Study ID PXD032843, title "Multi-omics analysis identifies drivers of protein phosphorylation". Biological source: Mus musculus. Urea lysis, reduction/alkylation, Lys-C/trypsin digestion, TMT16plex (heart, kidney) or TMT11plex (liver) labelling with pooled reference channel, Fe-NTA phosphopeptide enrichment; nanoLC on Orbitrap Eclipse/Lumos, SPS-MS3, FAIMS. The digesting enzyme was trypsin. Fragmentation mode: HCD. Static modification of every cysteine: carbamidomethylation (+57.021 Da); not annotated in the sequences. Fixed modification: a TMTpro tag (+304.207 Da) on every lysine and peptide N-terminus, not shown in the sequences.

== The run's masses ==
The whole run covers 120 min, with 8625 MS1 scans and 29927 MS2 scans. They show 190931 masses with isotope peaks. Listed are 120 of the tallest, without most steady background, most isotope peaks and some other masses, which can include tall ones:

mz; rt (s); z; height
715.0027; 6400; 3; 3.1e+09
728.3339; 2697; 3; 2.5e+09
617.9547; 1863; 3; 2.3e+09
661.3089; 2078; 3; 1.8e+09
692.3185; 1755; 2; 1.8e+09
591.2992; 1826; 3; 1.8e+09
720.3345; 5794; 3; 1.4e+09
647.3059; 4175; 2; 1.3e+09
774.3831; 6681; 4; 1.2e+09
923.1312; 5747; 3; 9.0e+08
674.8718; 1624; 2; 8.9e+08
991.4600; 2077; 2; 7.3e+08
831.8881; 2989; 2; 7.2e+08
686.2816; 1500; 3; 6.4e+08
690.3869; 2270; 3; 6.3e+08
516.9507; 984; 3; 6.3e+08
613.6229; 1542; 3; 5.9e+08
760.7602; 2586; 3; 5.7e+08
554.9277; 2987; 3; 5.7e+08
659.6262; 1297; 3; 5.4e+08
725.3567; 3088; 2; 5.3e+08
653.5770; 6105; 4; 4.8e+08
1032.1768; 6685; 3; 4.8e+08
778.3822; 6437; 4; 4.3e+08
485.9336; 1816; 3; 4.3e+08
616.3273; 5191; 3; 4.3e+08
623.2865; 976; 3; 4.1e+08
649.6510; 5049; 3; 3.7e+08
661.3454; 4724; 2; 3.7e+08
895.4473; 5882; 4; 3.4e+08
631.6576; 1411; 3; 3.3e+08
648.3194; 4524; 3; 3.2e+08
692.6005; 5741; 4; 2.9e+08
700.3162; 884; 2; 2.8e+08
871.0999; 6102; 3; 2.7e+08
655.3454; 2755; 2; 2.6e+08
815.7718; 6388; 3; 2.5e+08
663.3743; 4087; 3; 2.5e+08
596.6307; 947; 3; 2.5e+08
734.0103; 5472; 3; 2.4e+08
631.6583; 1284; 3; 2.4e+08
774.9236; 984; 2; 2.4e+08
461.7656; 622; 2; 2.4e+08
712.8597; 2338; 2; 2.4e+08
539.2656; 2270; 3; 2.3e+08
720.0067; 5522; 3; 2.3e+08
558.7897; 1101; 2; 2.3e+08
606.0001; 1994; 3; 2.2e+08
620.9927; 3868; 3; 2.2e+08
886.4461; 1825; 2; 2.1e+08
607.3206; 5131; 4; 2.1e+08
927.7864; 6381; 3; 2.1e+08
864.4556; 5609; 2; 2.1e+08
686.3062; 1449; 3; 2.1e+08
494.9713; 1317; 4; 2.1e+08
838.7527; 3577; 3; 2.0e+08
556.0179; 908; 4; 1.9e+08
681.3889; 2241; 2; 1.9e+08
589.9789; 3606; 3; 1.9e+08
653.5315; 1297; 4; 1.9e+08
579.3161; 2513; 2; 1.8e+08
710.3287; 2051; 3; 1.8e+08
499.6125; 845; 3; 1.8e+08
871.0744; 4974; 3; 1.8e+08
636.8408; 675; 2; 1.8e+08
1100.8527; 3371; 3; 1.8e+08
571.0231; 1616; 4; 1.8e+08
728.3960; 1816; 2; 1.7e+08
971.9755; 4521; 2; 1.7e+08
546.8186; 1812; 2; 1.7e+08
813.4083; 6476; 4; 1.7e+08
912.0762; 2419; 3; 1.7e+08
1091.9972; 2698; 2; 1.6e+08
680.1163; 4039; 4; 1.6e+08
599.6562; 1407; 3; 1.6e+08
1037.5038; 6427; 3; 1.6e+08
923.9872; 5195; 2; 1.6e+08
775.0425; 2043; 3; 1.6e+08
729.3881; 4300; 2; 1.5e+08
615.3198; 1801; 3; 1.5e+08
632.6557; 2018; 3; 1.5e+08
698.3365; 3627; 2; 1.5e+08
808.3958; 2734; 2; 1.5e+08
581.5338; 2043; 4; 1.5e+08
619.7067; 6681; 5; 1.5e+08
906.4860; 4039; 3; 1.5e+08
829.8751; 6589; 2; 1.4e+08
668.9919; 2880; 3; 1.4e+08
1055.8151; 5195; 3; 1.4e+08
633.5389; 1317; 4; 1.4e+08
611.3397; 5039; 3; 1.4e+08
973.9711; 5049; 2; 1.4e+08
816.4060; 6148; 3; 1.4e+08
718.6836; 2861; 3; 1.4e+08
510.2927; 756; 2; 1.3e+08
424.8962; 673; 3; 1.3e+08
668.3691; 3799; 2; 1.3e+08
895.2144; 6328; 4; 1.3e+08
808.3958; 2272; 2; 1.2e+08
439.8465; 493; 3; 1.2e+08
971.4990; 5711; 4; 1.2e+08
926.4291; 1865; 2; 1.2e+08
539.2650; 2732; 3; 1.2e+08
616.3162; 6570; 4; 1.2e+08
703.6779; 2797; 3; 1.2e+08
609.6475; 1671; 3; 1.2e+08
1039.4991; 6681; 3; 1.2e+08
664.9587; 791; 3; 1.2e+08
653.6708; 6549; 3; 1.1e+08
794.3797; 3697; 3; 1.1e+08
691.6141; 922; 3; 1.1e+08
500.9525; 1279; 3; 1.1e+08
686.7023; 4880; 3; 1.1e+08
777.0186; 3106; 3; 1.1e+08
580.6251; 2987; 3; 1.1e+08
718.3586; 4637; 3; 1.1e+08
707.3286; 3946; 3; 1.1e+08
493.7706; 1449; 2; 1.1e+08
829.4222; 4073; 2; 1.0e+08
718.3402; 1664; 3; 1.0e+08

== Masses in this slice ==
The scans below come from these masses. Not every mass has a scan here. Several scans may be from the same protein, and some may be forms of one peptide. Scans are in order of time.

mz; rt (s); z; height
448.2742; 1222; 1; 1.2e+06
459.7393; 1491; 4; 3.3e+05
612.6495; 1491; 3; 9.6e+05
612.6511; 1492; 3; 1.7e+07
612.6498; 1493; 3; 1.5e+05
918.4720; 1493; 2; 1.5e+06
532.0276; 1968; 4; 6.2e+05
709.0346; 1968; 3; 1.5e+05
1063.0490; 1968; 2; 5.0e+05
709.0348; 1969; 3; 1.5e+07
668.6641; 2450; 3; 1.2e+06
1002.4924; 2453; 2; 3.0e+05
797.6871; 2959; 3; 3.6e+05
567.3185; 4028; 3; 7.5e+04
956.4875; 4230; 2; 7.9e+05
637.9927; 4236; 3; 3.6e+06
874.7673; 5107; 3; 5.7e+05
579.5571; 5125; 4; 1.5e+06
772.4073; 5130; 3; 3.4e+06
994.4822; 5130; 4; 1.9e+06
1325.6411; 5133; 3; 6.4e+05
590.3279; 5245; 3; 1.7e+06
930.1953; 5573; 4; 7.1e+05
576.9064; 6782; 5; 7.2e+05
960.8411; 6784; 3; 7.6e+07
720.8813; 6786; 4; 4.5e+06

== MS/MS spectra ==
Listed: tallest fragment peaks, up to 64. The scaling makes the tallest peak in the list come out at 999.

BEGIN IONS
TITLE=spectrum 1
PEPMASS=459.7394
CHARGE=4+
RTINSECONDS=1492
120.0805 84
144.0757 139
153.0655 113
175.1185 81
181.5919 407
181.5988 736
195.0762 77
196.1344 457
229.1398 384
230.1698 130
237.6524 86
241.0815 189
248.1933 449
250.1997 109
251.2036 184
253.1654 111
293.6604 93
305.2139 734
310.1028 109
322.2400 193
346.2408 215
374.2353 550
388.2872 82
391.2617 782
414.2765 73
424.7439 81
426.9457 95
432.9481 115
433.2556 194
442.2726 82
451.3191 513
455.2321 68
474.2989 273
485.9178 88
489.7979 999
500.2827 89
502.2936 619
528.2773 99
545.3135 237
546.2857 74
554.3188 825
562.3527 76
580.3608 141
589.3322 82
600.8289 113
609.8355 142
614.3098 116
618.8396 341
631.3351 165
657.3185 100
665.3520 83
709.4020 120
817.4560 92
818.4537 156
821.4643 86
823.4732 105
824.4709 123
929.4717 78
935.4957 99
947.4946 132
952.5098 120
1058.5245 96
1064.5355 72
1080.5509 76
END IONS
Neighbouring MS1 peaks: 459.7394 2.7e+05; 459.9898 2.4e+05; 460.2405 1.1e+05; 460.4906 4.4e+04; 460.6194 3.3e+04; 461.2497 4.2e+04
Plausible peptides:
1. S(+79.97)QEELREEK | 99%
From: Afadin (Afdn, Q9QZQ1)
Ions assigned: tag ion = 305.21, y4-NH3++ = 424.74, y4++ = 433.26, y1+ = 451.32, p-H2O++++ = 455.23, y5++ = 489.80, b2-H3PO4+ = 502.29, internal-EELR = 528.28, y6-H2O++ = 545.31, y6++ = 554.32, y2-H2O+ = 562.35, y2+ = 580.36, y7-H2O++ = 609.84, y7++ = 618.84, b3-H3PO4+ = 631.34, y3+ = 709.40

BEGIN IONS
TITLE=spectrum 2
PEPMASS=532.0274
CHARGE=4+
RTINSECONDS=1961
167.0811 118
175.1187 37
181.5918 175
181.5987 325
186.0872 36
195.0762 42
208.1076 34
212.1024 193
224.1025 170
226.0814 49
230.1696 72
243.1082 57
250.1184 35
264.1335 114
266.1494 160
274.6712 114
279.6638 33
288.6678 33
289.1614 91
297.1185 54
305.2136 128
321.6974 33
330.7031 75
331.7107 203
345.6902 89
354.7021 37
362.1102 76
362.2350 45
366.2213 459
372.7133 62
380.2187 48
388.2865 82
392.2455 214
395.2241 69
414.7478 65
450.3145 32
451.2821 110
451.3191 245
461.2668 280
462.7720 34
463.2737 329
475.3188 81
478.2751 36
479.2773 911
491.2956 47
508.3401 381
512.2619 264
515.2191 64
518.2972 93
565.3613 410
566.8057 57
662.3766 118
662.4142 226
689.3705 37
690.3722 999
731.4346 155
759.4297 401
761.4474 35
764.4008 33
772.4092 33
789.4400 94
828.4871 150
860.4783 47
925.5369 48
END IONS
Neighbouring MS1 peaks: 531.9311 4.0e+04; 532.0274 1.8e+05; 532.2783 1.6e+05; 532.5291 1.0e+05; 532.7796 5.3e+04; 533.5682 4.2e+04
Plausible peptides:
1. SSPNVANQPPS(+79.97)PGGK | 99%
From: Afadin (Afdn, Q9QZQ1)
Ions assigned: internal-AN = 186.09, internal-PN = 212.10, internal-NQ = 243.11, y3-NH3++ = 274.67, tag ion = 305.21, y4++ = 331.71, internal-PPS(+79.97) = 362.11, y5-H3PO4++ = 366.22, b1+ = 392.25, y6-H3PO4++ = 414.75, a2+ = 451.28, y1+ = 451.32, b2-H2O+ = 461.27, y7-H3PO4++ = 463.27, b2+ = 479.28, y2+ = 508.34, y7++ = 512.26, y3+ = 565.36, a4+ = 662.38, y4+ = 662.41, b4+ = 690.37, y5-H3PO4+ = 731.43, a5+ = 761.45, b5-NH3+ = 772.41, b5+ = 789.44, y6-H3PO4+ = 828.49, b6+ = 860.48, y7-H3PO4+ = 925.54

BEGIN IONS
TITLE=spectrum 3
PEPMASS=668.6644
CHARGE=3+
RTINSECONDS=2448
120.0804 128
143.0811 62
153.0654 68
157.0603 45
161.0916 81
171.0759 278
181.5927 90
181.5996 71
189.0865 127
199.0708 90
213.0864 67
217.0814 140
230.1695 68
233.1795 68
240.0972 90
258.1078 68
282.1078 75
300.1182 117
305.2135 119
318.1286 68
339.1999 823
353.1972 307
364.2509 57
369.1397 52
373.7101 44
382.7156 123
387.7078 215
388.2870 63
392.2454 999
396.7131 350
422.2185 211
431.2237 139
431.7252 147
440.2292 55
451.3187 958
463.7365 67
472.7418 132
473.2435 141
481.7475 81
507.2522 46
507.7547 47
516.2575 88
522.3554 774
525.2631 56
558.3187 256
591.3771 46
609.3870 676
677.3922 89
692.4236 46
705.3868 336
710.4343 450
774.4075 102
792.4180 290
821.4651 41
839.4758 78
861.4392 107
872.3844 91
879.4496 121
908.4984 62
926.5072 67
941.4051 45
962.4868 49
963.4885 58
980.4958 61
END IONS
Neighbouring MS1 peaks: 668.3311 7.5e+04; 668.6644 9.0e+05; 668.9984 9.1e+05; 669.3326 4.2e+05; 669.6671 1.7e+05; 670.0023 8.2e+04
Plausible peptides:
1. SPS(+79.97)FSSTSETSAK | 95%
From: Trafficking protein particle complex subunit 12 (Trappc12, Q8K2L8)
Ions assigned: immonium F = 120.08, internal-ST-CO = 161.09, internal-ST-H2O = 171.08, internal-ST = 189.09, internal-SE-H2O = 199.07, internal-SE = 217.08, internal-TSE-H2O = 300.12, tag ion = 305.21, internal-TSE = 318.13, a1+ = 364.25, b1+ = 392.25, y1+ = 451.32, y2+ = 522.36, b3-H3PO4+ = 558.32, y3-H2O+ = 591.38, y3+ = 609.39, y4-H2O+ = 692.42, b4-H3PO4+ = 705.39, y4+ = 710.43, b5-H3PO4+ = 792.42, y5-H2O+ = 821.47, y5+ = 839.48, b5-H2O+ = 872.38, b6-H3PO4+ = 879.45, y6-H2O+ = 908.50, y6+ = 926.51, b7-H3PO4+ = 980.50

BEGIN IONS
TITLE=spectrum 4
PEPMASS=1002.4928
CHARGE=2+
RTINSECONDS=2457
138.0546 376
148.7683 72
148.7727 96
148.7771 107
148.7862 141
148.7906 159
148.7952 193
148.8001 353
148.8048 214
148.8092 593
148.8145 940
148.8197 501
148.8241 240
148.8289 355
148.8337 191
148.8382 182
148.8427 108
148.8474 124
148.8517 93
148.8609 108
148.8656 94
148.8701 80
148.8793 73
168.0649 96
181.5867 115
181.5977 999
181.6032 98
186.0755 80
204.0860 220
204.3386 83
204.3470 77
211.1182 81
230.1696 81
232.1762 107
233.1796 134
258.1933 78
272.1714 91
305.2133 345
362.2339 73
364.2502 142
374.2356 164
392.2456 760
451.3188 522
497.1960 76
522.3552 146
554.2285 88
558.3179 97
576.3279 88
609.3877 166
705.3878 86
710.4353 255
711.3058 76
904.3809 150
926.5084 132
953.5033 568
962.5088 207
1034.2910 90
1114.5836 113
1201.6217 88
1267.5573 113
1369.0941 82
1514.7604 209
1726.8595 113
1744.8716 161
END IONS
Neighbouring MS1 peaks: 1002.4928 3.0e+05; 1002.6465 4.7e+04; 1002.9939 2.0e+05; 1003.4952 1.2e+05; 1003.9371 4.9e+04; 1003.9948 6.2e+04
The same neutral mass as scan 3, at another charge and at about the same time. Recurring here: scan 3's b1+, y1+, y2+, y3+, y4+ and y6+.
Plausible peptides:
1. SPS(+79.97)FSSTSETSAK | 50%
2. SPSFS(+79.97)STSETSAK | 40%
The doubt is over which residue is modified.
From: Trafficking protein particle complex subunit 12 (Trappc12, Q8K2L8)
Ions assigned for the first candidate: tag ion = 305.21, a1+ = 364.25, b1+ = 392.25, y1+ = 451.32, y2+ = 522.36, b3-H3PO4+ = 558.32, y3+ = 609.39, b4-H3PO4+ = 705.39, y4+ = 710.44, y6+ = 926.51, p-H3PO4++ = 953.50, y8+ = 1114.58, y9+ = 1201.62, y12-H3PO4+ = 1514.76

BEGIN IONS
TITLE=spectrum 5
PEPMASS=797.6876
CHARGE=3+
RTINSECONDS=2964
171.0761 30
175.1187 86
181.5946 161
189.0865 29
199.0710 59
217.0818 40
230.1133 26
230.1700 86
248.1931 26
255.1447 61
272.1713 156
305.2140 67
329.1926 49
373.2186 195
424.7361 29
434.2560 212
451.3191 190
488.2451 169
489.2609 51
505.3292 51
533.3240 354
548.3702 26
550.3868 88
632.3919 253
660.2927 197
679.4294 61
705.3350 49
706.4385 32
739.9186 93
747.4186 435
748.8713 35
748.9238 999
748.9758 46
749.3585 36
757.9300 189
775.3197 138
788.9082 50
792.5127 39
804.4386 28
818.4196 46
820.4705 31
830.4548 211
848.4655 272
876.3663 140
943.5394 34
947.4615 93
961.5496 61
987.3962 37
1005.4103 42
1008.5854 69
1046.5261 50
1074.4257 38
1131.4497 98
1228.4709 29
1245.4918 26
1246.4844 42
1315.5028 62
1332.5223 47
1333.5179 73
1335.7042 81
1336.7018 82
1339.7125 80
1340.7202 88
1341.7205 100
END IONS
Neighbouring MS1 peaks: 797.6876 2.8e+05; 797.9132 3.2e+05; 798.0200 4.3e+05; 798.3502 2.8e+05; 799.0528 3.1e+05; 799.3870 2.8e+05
Plausible peptides:
1. EVVDTLSNGS(+79.97)ETDGDDTPR | 85%
2. EVVDTLS(+79.97)NGSETDGDDTPR | 15%
The doubt is over which residue is modified.
From: Trafficking protein particle complex subunit 12 (Trappc12, Q8K2L8)
Ions assigned for the first candidate: y1+ = 175.12, internal-DT-CO = 189.09, internal-DT-H2O = 199.07, internal-DT = 217.08, y2-NH3+ = 255.14, y2+ = 272.17, tag ion = 305.21, y3+ = 373.22, b1+ = 434.26, y4+ = 488.25, a2+ = 505.33, b2+ = 533.32, b3+ = 632.39, y6+ = 660.29, b4+ = 747.42, y7+ = 775.32, a5+ = 820.47, b5-H2O+ = 830.45, b5+ = 848.47, y8+ = 876.37, b6-H2O+ = 943.54, b6+ = 961.55, y9-H2O+ = 987.40, y9+ = 1005.41, y10-H3PO4+ = 1074.43, y11-H3PO4+ = 1131.45, y12-H3PO4+ = 1245.49, y13-H3PO4+ = 1332.52, y13-H3PO4+ iso1 = 1333.52

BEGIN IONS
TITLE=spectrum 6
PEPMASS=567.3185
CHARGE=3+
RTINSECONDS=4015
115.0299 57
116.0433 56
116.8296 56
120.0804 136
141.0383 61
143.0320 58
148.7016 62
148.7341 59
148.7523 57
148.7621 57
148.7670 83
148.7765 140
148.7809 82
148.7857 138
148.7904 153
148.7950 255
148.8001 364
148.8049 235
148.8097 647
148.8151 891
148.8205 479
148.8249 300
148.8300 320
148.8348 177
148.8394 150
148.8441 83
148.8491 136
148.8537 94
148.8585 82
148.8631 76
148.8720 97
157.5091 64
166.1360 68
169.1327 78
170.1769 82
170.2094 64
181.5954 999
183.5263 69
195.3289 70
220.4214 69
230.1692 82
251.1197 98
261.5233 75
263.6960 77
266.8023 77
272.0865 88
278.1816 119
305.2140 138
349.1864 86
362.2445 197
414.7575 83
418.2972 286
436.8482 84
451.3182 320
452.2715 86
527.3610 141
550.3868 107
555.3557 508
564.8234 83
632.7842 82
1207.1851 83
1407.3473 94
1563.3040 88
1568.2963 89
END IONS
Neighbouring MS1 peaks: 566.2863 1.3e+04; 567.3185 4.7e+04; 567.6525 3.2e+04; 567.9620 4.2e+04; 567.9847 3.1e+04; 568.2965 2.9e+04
Plausible peptides: no confident match

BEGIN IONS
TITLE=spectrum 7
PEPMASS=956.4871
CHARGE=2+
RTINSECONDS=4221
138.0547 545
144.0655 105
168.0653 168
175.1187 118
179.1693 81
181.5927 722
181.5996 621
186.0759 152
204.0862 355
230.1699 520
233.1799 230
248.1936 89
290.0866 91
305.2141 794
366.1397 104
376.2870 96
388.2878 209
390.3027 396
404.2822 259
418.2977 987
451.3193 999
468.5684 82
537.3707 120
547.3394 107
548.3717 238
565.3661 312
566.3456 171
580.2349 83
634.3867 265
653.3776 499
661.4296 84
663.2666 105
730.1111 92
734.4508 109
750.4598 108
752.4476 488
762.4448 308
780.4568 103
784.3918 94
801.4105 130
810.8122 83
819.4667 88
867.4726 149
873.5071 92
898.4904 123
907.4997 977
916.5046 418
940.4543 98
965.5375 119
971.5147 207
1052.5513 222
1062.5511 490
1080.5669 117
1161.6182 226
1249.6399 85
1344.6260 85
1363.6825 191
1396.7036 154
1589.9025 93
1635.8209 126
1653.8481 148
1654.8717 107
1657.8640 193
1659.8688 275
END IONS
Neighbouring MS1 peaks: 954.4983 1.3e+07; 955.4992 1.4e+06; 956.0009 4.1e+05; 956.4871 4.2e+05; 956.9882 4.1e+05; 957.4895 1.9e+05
Plausible peptides:
1. LFS(+79.97)QGQDVSDK | 99%
From: Afadin (Afdn, Q9QZQ1)
Ions assigned: tag ion = 305.21, a1+ = 390.30, b1+ = 418.30, y1+ = 451.32, a2+ = 537.37, b2+ = 565.37, y2+ = 566.35, b3-H3PO4+ = 634.39, y3+ = 653.38, y4+ = 752.45, b4-H3PO4+ = 762.44, b5-H3PO4+ = 819.47, y5+ = 867.47, p-H3PO4++ = 907.50, y7+ = 1052.55, b7-H3PO4+ = 1062.55, b8-H3PO4+ = 1161.62, y9-H3PO4+ = 1249.64, b10-H3PO4+ = 1363.68, y10-H3PO4+ = 1396.70

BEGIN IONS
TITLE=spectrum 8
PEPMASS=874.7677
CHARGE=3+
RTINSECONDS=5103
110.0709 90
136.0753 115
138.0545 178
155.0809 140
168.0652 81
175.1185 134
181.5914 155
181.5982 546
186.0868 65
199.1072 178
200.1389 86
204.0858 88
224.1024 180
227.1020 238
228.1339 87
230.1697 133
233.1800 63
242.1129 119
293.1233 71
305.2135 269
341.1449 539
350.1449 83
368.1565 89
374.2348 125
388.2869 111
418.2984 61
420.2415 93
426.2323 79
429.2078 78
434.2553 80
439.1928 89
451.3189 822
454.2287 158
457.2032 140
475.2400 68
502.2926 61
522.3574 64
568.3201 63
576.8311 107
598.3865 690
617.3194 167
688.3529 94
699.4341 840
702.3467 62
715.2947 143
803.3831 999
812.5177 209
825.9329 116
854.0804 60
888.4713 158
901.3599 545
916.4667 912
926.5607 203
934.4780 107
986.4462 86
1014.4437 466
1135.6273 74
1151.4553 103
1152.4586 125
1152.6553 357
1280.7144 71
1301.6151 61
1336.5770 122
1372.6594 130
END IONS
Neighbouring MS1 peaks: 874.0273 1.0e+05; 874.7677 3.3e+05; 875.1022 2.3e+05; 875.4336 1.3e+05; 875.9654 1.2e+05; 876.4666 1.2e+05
Plausible peptides:
1. S(+79.97)QDADLPGSSGAPENLTFK | 99%
From: Afadin (Afdn, Q9QZQ1)
Ions assigned: internal-PG = 155.08, internal-PE-CO = 199.11, internal-NL-CO = 200.14, internal-PGS-H2O = 224.10, internal-PE = 227.10, internal-NL = 228.13, internal-PGS = 242.11, tag ion = 305.21, internal-PEN = 341.14, y1+ = 451.32, internal-PENL = 454.23, internal-PGSSGA = 457.20, b2-H3PO4+ = 502.29, y7-NH3++ = 568.32, y7++ = 576.83, y2+ = 598.39, b3-H3PO4+ = 617.32, b4-H3PO4+ = 688.35, y3+ = 699.43, internal-PENLTF = 702.35, b3+ = 715.29, b5-H3PO4+ = 803.38, y4+ = 812.52, b5+ = 901.36, b6-H3PO4+ = 916.47, y5+ = 926.56, a6+ = 986.45, b6+ = 1014.44, y7-NH3+ = 1135.63, y7+ = 1152.66, y9+ = 1280.71, b11-H3PO4+ = 1301.62, b12-H3PO4+ = 1372.66

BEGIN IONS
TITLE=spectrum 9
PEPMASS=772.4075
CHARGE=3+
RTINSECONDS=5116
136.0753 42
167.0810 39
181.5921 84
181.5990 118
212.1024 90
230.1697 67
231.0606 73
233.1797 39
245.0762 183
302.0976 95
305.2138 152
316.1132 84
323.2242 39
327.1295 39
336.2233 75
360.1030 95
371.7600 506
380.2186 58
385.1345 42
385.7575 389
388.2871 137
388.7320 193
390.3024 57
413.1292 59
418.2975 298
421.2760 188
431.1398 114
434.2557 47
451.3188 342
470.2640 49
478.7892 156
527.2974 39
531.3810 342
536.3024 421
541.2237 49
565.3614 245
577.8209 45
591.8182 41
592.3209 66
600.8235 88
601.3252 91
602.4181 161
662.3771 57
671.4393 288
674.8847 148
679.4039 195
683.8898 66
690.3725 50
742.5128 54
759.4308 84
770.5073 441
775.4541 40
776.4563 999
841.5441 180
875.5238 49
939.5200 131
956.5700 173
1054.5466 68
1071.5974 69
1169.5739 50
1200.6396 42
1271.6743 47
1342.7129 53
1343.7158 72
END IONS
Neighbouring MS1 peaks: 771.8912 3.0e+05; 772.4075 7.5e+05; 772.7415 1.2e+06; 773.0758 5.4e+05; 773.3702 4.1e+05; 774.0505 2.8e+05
Plausible peptides:
1. LIAS(+79.97)VADDEAAVPNNK | 99%
From: L-lactate dehydrogenase B chain (Ldhb, P16125)
Ions assigned: internal-PN = 212.10, internal-DD = 231.06, internal-DE = 245.08, internal-ADD = 302.10, tag ion = 305.21, internal-DEA = 316.11, internal-DDE = 360.10, y4-NH3++ = 380.22, y4++ = 388.73, a1+ = 390.30, b1+ = 418.30, internal-ADDE = 431.14, y1+ = 451.32, b2+ = 531.38, y2+ = 565.36, b3+ = 602.42, y3-NH3+ = 662.38, b4-H3PO4+ = 671.44, y3+ = 679.40, y4-NH3+ = 759.43, b5-H3PO4+ = 770.51, y4+ = 776.46, b6-H3PO4+ = 841.54, y5+ = 875.52, b6+ = 939.52, b7-H3PO4+ = 956.57, b7+ = 1054.55, b8-H3PO4+ = 1071.60, b8+ = 1169.57, b9-H3PO4+ = 1200.64, b10-H3PO4+ = 1271.67, b11-H3PO4+ = 1342.71, b11-H3PO4+ iso1 = 1343.72

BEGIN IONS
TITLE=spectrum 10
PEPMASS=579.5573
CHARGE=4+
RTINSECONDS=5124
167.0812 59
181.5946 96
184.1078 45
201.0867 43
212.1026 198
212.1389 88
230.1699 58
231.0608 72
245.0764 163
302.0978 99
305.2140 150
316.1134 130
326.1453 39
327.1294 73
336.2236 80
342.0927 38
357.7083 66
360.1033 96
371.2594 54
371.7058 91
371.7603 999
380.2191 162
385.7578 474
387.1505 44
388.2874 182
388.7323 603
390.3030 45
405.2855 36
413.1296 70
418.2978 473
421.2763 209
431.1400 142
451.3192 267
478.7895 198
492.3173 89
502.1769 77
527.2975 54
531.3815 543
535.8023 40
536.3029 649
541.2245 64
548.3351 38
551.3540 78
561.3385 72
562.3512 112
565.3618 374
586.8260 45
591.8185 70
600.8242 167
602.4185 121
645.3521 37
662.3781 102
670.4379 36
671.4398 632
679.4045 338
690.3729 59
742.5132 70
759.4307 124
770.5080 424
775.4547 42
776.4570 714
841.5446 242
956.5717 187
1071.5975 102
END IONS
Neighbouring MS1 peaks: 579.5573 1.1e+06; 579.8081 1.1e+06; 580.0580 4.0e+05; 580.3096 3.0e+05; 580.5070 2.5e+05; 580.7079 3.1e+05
The same neutral mass as scan 9, at another charge and at about the same time. Shared peaks include scan 9's b1+, b2+, b3+, y1+, y2+, y3+, y4+ and y4++.
Plausible peptides:
1. LIAS(+79.97)VADDEAAVPNNK | 99%
From: L-lactate dehydrogenase B chain (Ldhb, P16125)
Ions assigned: internal-PN-CO = 184.11, internal-EA = 201.09, internal-PN = 212.10, internal-DD = 231.06, internal-DE = 245.08, internal-ADD = 302.10, tag ion = 305.21, internal-DEA = 316.11, internal-PNN = 326.15, internal-DDE-H2O = 342.09, internal-DDE = 360.10, y4-NH3++ = 380.22, internal-DEAA = 387.15, y4++ = 388.73, a1+ = 390.30, b1+ = 418.30, internal-ADDE = 431.14, y1+ = 451.32, b2+ = 531.38, y2-NH3+ = 548.34, y2+ = 565.36, b3+ = 602.42, y3-NH3+ = 662.38, b4-H3PO4+ = 671.44, y3+ = 679.40, y4-NH3+ = 759.43, b5-H3PO4+ = 770.51, y4+ = 776.46, b6-H3PO4+ = 841.54, b7-H3PO4+ = 956.57, b8-H3PO4+ = 1071.60

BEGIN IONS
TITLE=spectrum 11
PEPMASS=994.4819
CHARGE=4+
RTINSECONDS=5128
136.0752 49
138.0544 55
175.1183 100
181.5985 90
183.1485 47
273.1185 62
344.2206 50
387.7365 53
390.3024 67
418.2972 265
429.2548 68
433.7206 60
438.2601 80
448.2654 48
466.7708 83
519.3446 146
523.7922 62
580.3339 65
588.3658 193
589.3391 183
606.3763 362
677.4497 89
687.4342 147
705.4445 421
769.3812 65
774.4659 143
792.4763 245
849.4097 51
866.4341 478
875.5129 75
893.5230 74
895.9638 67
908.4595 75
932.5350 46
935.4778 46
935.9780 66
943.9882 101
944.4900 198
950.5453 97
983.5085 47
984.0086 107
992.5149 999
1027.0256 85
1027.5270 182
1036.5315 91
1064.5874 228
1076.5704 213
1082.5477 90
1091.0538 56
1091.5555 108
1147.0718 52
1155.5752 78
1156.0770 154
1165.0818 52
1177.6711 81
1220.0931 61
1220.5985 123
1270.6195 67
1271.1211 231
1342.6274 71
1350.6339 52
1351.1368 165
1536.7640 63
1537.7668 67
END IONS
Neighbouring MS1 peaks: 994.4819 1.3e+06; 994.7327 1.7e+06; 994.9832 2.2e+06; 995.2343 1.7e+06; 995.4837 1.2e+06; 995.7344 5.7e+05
Plausible peptides:
1. ITSVSTGNLCTEEQS(+79.97)PPPRPEAYPIPTQTYTR | 99%
From: Afadin (Afdn, Q9QZQ1)
Ions assigned: immonium Y = 136.08, y1+ = 175.12, internal-TGN = 273.12, a1+ = 390.30, b1+ = 418.30, y7++ = 433.72, internal-PPPR = 448.27, b2+ = 519.34, b3-H2O+ = 588.37, b3+ = 606.38, a4+ = 677.45, b4-H2O+ = 687.43, b4+ = 705.44, y6+ = 769.38, b5-H2O+ = 774.47, b5+ = 792.48, y7-NH3+ = 849.41, y7+ = 866.43, b6-H2O+ = 875.51, b6+ = 893.52, b7-H2O+ = 932.54, y16-NH3++ = 935.48, y16-NH3++ iso1 = 935.98, y16++ = 943.99, y16++ iso1 = 944.49, b7+ = 950.55, y17-H2O++ = 983.51, y17-NH3++ = 984.01, y17++ = 992.51, y18-H3PO4++ = 1027.03, y18-H3PO4++ iso1 = 1027.53, b8+ = 1064.59, y9+ = 1076.57, y19-H3PO4++ = 1091.05, y19-H3PO4++ iso1 = 1091.56, y20-H3PO4++ = 1155.58, y20-H3PO4++ iso1 = 1156.08, b9+ = 1177.67, y22-H3PO4++ = 1270.62, y23-H3PO4++ = 1350.63, y23-H3PO4++ iso1 = 1351.14, y13+ = 1536.76, y13+ iso1 = 1537.77

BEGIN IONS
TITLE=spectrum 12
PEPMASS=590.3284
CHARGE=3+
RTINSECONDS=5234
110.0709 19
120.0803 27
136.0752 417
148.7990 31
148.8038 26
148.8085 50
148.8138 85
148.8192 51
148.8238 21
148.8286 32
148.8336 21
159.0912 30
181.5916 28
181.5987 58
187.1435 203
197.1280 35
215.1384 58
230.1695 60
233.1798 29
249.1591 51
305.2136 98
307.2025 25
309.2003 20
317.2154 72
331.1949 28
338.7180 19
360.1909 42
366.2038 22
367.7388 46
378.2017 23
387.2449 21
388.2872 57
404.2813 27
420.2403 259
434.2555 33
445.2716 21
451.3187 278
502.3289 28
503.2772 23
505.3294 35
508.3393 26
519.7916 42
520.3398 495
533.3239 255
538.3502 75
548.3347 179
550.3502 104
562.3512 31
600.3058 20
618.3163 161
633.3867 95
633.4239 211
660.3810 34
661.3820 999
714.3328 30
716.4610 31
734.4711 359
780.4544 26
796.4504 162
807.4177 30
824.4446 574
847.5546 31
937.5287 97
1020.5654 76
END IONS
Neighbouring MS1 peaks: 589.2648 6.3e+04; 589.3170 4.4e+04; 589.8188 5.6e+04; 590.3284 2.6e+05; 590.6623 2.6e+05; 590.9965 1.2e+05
Plausible peptides:
1. DLQYITIS(+79.97)K | 99%
From: Afadin (Afdn, Q9QZQ1)
Ions assigned: immonium Y = 136.08, internal-IT-CO = 187.14, internal-IT-H2O = 197.13, internal-IT = 215.14, tag ion = 305.21, y3-H3PO4++ = 317.22, internal-YIT-H2O = 360.19, y3++ = 366.20, y4-H3PO4++ = 367.74, internal-YIT = 378.20, b1+ = 420.24, y1+ = 451.32, a2+ = 505.33, y2-H3PO4+ = 520.34, b2+ = 533.32, y2-H2O+ = 600.31, y2+ = 618.32, a3+ = 633.39, y3-H3PO4+ = 633.42, b3+ = 661.38, y4-H3PO4+ = 734.47, a4+ = 796.45, b4-NH3+ = 807.42, b4+ = 824.44, y5-H3PO4+ = 847.55, b5+ = 937.53, b6-H2O+ = 1020.57

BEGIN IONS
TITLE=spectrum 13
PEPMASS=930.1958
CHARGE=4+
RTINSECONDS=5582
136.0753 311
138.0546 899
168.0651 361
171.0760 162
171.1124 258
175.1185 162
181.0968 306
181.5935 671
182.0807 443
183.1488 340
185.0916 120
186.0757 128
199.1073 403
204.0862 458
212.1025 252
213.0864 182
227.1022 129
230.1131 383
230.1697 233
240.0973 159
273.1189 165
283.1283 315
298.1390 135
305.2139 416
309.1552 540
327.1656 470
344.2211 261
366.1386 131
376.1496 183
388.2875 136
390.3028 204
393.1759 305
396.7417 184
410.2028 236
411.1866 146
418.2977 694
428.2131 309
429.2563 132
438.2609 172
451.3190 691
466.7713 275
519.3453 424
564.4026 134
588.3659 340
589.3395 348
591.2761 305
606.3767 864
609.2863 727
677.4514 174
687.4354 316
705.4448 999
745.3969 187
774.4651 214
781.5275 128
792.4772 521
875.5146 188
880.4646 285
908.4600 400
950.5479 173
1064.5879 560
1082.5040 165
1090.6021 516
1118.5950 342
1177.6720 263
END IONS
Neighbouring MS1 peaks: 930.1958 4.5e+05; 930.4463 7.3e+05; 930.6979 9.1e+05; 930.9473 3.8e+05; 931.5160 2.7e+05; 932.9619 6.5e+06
Against scan 11, this peptide measures about 257.14 Da lighter. Shared peaks include that scan's b1+, b2+, b3+, b4+, b5+, b7+, b8+ and b9+. Moved by the same mass: scan 11's y7+ to 609.29 (y5+ here).
Plausible peptides:
1. ITSVSTGNLCTEEQS(+79.97)PPPRPEAYPIPTQTY | 80%
2. ITSVSTGNLCT(+79.97)EEQSPPPRPEAYPIPTQTY | 10%
The doubt is over which residue is modified.
From: Afadin (Afdn, Q9QZQ1)
Ions assigned for the first candidate: immonium Y = 136.08, y1+ = 182.08, internal-TGN = 273.12, y2+ = 283.13, internal-PEA = 298.14, tag ion = 305.21, internal-PTQ-H2O = 309.16, internal-PTQ = 327.17, a1+ = 390.30, y3-H2O+ = 393.18, y3+ = 411.19, b1+ = 418.30, internal-PTQT = 428.21, b2+ = 519.35, b3-H2O+ = 588.37, y5-H2O+ = 591.28, b3+ = 606.38, y5+ = 609.29, a4+ = 677.45, b4-H2O+ = 687.44, b4+ = 705.44, b5-H2O+ = 774.47, b5+ = 792.48, b6-H2O+ = 875.51, b7+ = 950.55, b8+ = 1064.59, b9+ = 1177.67

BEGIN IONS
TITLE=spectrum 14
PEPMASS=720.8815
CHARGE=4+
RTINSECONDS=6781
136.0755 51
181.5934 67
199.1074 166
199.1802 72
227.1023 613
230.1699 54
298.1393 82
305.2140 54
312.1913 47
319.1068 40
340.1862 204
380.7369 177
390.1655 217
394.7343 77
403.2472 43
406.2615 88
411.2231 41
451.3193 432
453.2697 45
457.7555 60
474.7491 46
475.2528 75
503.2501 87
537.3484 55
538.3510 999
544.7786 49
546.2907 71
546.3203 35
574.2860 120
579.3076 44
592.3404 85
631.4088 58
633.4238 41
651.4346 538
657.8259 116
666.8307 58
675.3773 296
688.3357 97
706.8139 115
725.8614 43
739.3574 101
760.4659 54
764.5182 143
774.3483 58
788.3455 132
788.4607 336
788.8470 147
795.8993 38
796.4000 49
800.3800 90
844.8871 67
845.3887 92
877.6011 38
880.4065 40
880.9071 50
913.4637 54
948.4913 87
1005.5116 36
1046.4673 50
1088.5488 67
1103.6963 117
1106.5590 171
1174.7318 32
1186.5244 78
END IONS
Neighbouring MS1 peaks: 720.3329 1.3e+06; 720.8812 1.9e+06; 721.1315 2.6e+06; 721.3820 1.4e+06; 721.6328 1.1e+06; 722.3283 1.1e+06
Plausible peptides:
1. TWT(+79.97)LCGTPEYLAPEIILSK | 99%
From: cAMP-dependent protein kinase catalytic subunit alpha (Prkaca, P05132) (or a close relative)
Ions assigned: immonium Y = 136.08, internal-TP = 199.11, internal-PE = 227.10, internal-APE = 298.14, tag ion = 305.21, internal-CGT = 319.11, internal-PEI = 340.19, internal-PEY = 390.17, b1+ = 406.26, internal-LAPE = 411.22, y1+ = 451.32, internal-PEII = 453.27, internal-PEYL = 503.25, y2+ = 538.35, internal-PEYLA = 574.29, b2+ = 592.34, y3-H2O+ = 633.42, y3+ = 651.43, b3-H3PO4+ = 675.38, y4+ = 764.52, b4-H3PO4+ = 788.46, y5+ = 877.60, b5-H3PO4+ = 948.49, b6-H3PO4+ = 1005.51, b5+ = 1046.47, y7+ = 1103.70, b7-H3PO4+ = 1106.56, y8+ = 1174.73, b7-H2O+ = 1186.52

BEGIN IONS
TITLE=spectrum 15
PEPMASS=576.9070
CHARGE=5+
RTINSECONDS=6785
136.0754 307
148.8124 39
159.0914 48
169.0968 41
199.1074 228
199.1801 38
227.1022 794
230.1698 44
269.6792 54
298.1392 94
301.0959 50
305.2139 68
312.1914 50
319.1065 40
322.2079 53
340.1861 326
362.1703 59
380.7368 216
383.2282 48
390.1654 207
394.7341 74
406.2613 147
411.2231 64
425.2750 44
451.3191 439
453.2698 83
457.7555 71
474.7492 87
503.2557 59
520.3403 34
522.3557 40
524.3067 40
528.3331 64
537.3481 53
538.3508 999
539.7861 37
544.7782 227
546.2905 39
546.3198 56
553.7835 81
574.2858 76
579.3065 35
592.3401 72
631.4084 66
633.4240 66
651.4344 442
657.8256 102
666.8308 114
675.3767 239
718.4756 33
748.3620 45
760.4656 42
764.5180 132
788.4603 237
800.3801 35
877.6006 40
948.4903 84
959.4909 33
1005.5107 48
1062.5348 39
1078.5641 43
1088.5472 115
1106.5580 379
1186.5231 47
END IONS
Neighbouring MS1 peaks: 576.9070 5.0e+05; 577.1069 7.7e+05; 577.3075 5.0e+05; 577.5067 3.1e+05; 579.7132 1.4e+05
The same neutral mass as scan 14, in a different charge state and at about the same time. Recurring here: that scan's b1+, b2+, y1+, y2+, y3+, y4+ and y5+.
Plausible peptides:
1. TWT(+79.97)LCGTPEYLAPEIILSK | 99%
From: cAMP-dependent protein kinase catalytic subunit alpha (Prkaca, P05132) (or a close relative)
Ions assigned: immonium Y = 136.08, immonium W = 159.09, internal-AP = 169.10, internal-TP = 199.11, internal-PE = 227.10, y2++ = 269.68, internal-APE = 298.14, internal-CGT-H2O = 301.10, tag ion = 305.21, internal-CGT = 319.11, internal-PEI = 340.19, internal-PEY = 390.17, b1+ = 406.26, internal-LAPE = 411.22, y1+ = 451.32, internal-PEII = 453.27, y2-H2O+ = 520.34, y2+ = 538.35, internal-PEYLA = 574.29, b2+ = 592.34, y3-H2O+ = 633.42, y3+ = 651.43, b3-H3PO4+ = 675.38, y4+ = 764.52, b4-H3PO4+ = 788.46, y5+ = 877.60, b5-H3PO4+ = 948.49, b6-H3PO4+ = 1005.51, b7-H3PO4+ = 1106.56, b7-H2O+ = 1186.52

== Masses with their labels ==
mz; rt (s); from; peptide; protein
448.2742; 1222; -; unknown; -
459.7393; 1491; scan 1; S(+79.97)QEELREEK; Afdn
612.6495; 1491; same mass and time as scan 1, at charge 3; S(+79.97)QEELREEK; Afdn
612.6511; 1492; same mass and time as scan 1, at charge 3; S(+79.97)QEELREEK; Afdn
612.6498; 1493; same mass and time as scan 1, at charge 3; S(+79.97)QEELREEK; Afdn
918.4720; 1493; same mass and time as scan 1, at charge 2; S(+79.97)QEELREEK; Afdn
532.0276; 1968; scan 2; SSPNVANQPPS(+79.97)PGGK; Afdn
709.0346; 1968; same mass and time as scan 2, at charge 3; SSPNVANQPPS(+79.97)PGGK; Afdn
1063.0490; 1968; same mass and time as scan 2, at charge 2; SSPNVANQPPS(+79.97)PGGK; Afdn
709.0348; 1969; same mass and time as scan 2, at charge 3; SSPNVANQPPS(+79.97)PGGK; Afdn
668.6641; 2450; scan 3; SPS(+79.97)FSSTSETSAK; Trappc12
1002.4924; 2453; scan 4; SPS(+79.97)FSSTSETSAK (site uncertain); Trappc12
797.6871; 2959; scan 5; EVVDTLSNGS(+79.97)ETDGDDTPR (site uncertain); Trappc12
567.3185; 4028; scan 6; unknown; -
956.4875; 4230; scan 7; LFS(+79.97)QGQDVSDK; Afdn
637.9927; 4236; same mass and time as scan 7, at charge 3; LFS(+79.97)QGQDVSDK; Afdn
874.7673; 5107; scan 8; S(+79.97)QDADLPGSSGAPENLTFK; Afdn
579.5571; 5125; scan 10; LIAS(+79.97)VADDEAAVPNNK; Ldhb
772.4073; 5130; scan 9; LIAS(+79.97)VADDEAAVPNNK; Ldhb
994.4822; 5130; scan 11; ITSVSTGNLCTEEQS(+79.97)PPPRPEAYPIPTQTYTR; Afdn
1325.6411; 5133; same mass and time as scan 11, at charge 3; ITSVSTGNLCTEEQS(+79.97)PPPRPEAYPIPTQTYTR; Afdn
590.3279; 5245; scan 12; DLQYITIS(+79.97)K; Afdn
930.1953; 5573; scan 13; ITSVSTGNLCTEEQS(+79.97)PPPRPEAYPIPTQTY (site uncertain); Afdn
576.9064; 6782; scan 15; TWT(+79.97)LCGTPEYLAPEIILSK; Prkaca (or a close relative)
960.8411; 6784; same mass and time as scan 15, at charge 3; TWT(+79.97)LCGTPEYLAPEIILSK; Prkaca (or a close relative)
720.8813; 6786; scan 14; TWT(+79.97)LCGTPEYLAPEIILSK; Prkaca (or a close relative)

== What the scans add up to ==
- Scans 1, 2, 7, 8, 11, 12 and 13: 7 peptides of Afadin (Afdn, Q9QZQ1). These scans cover residues 1172-1186, 1197-1228, 1275-1283, 1492-1500, 1770-1788 and 1793-1803 of its 1820 residues.
- Scans 3, 4 and 5: 2 peptides of Trafficking protein particle complex subunit 12 (Trappc12, Q8K2L8). These scans cover residues 119-137 and 232-244 of its 797 residues.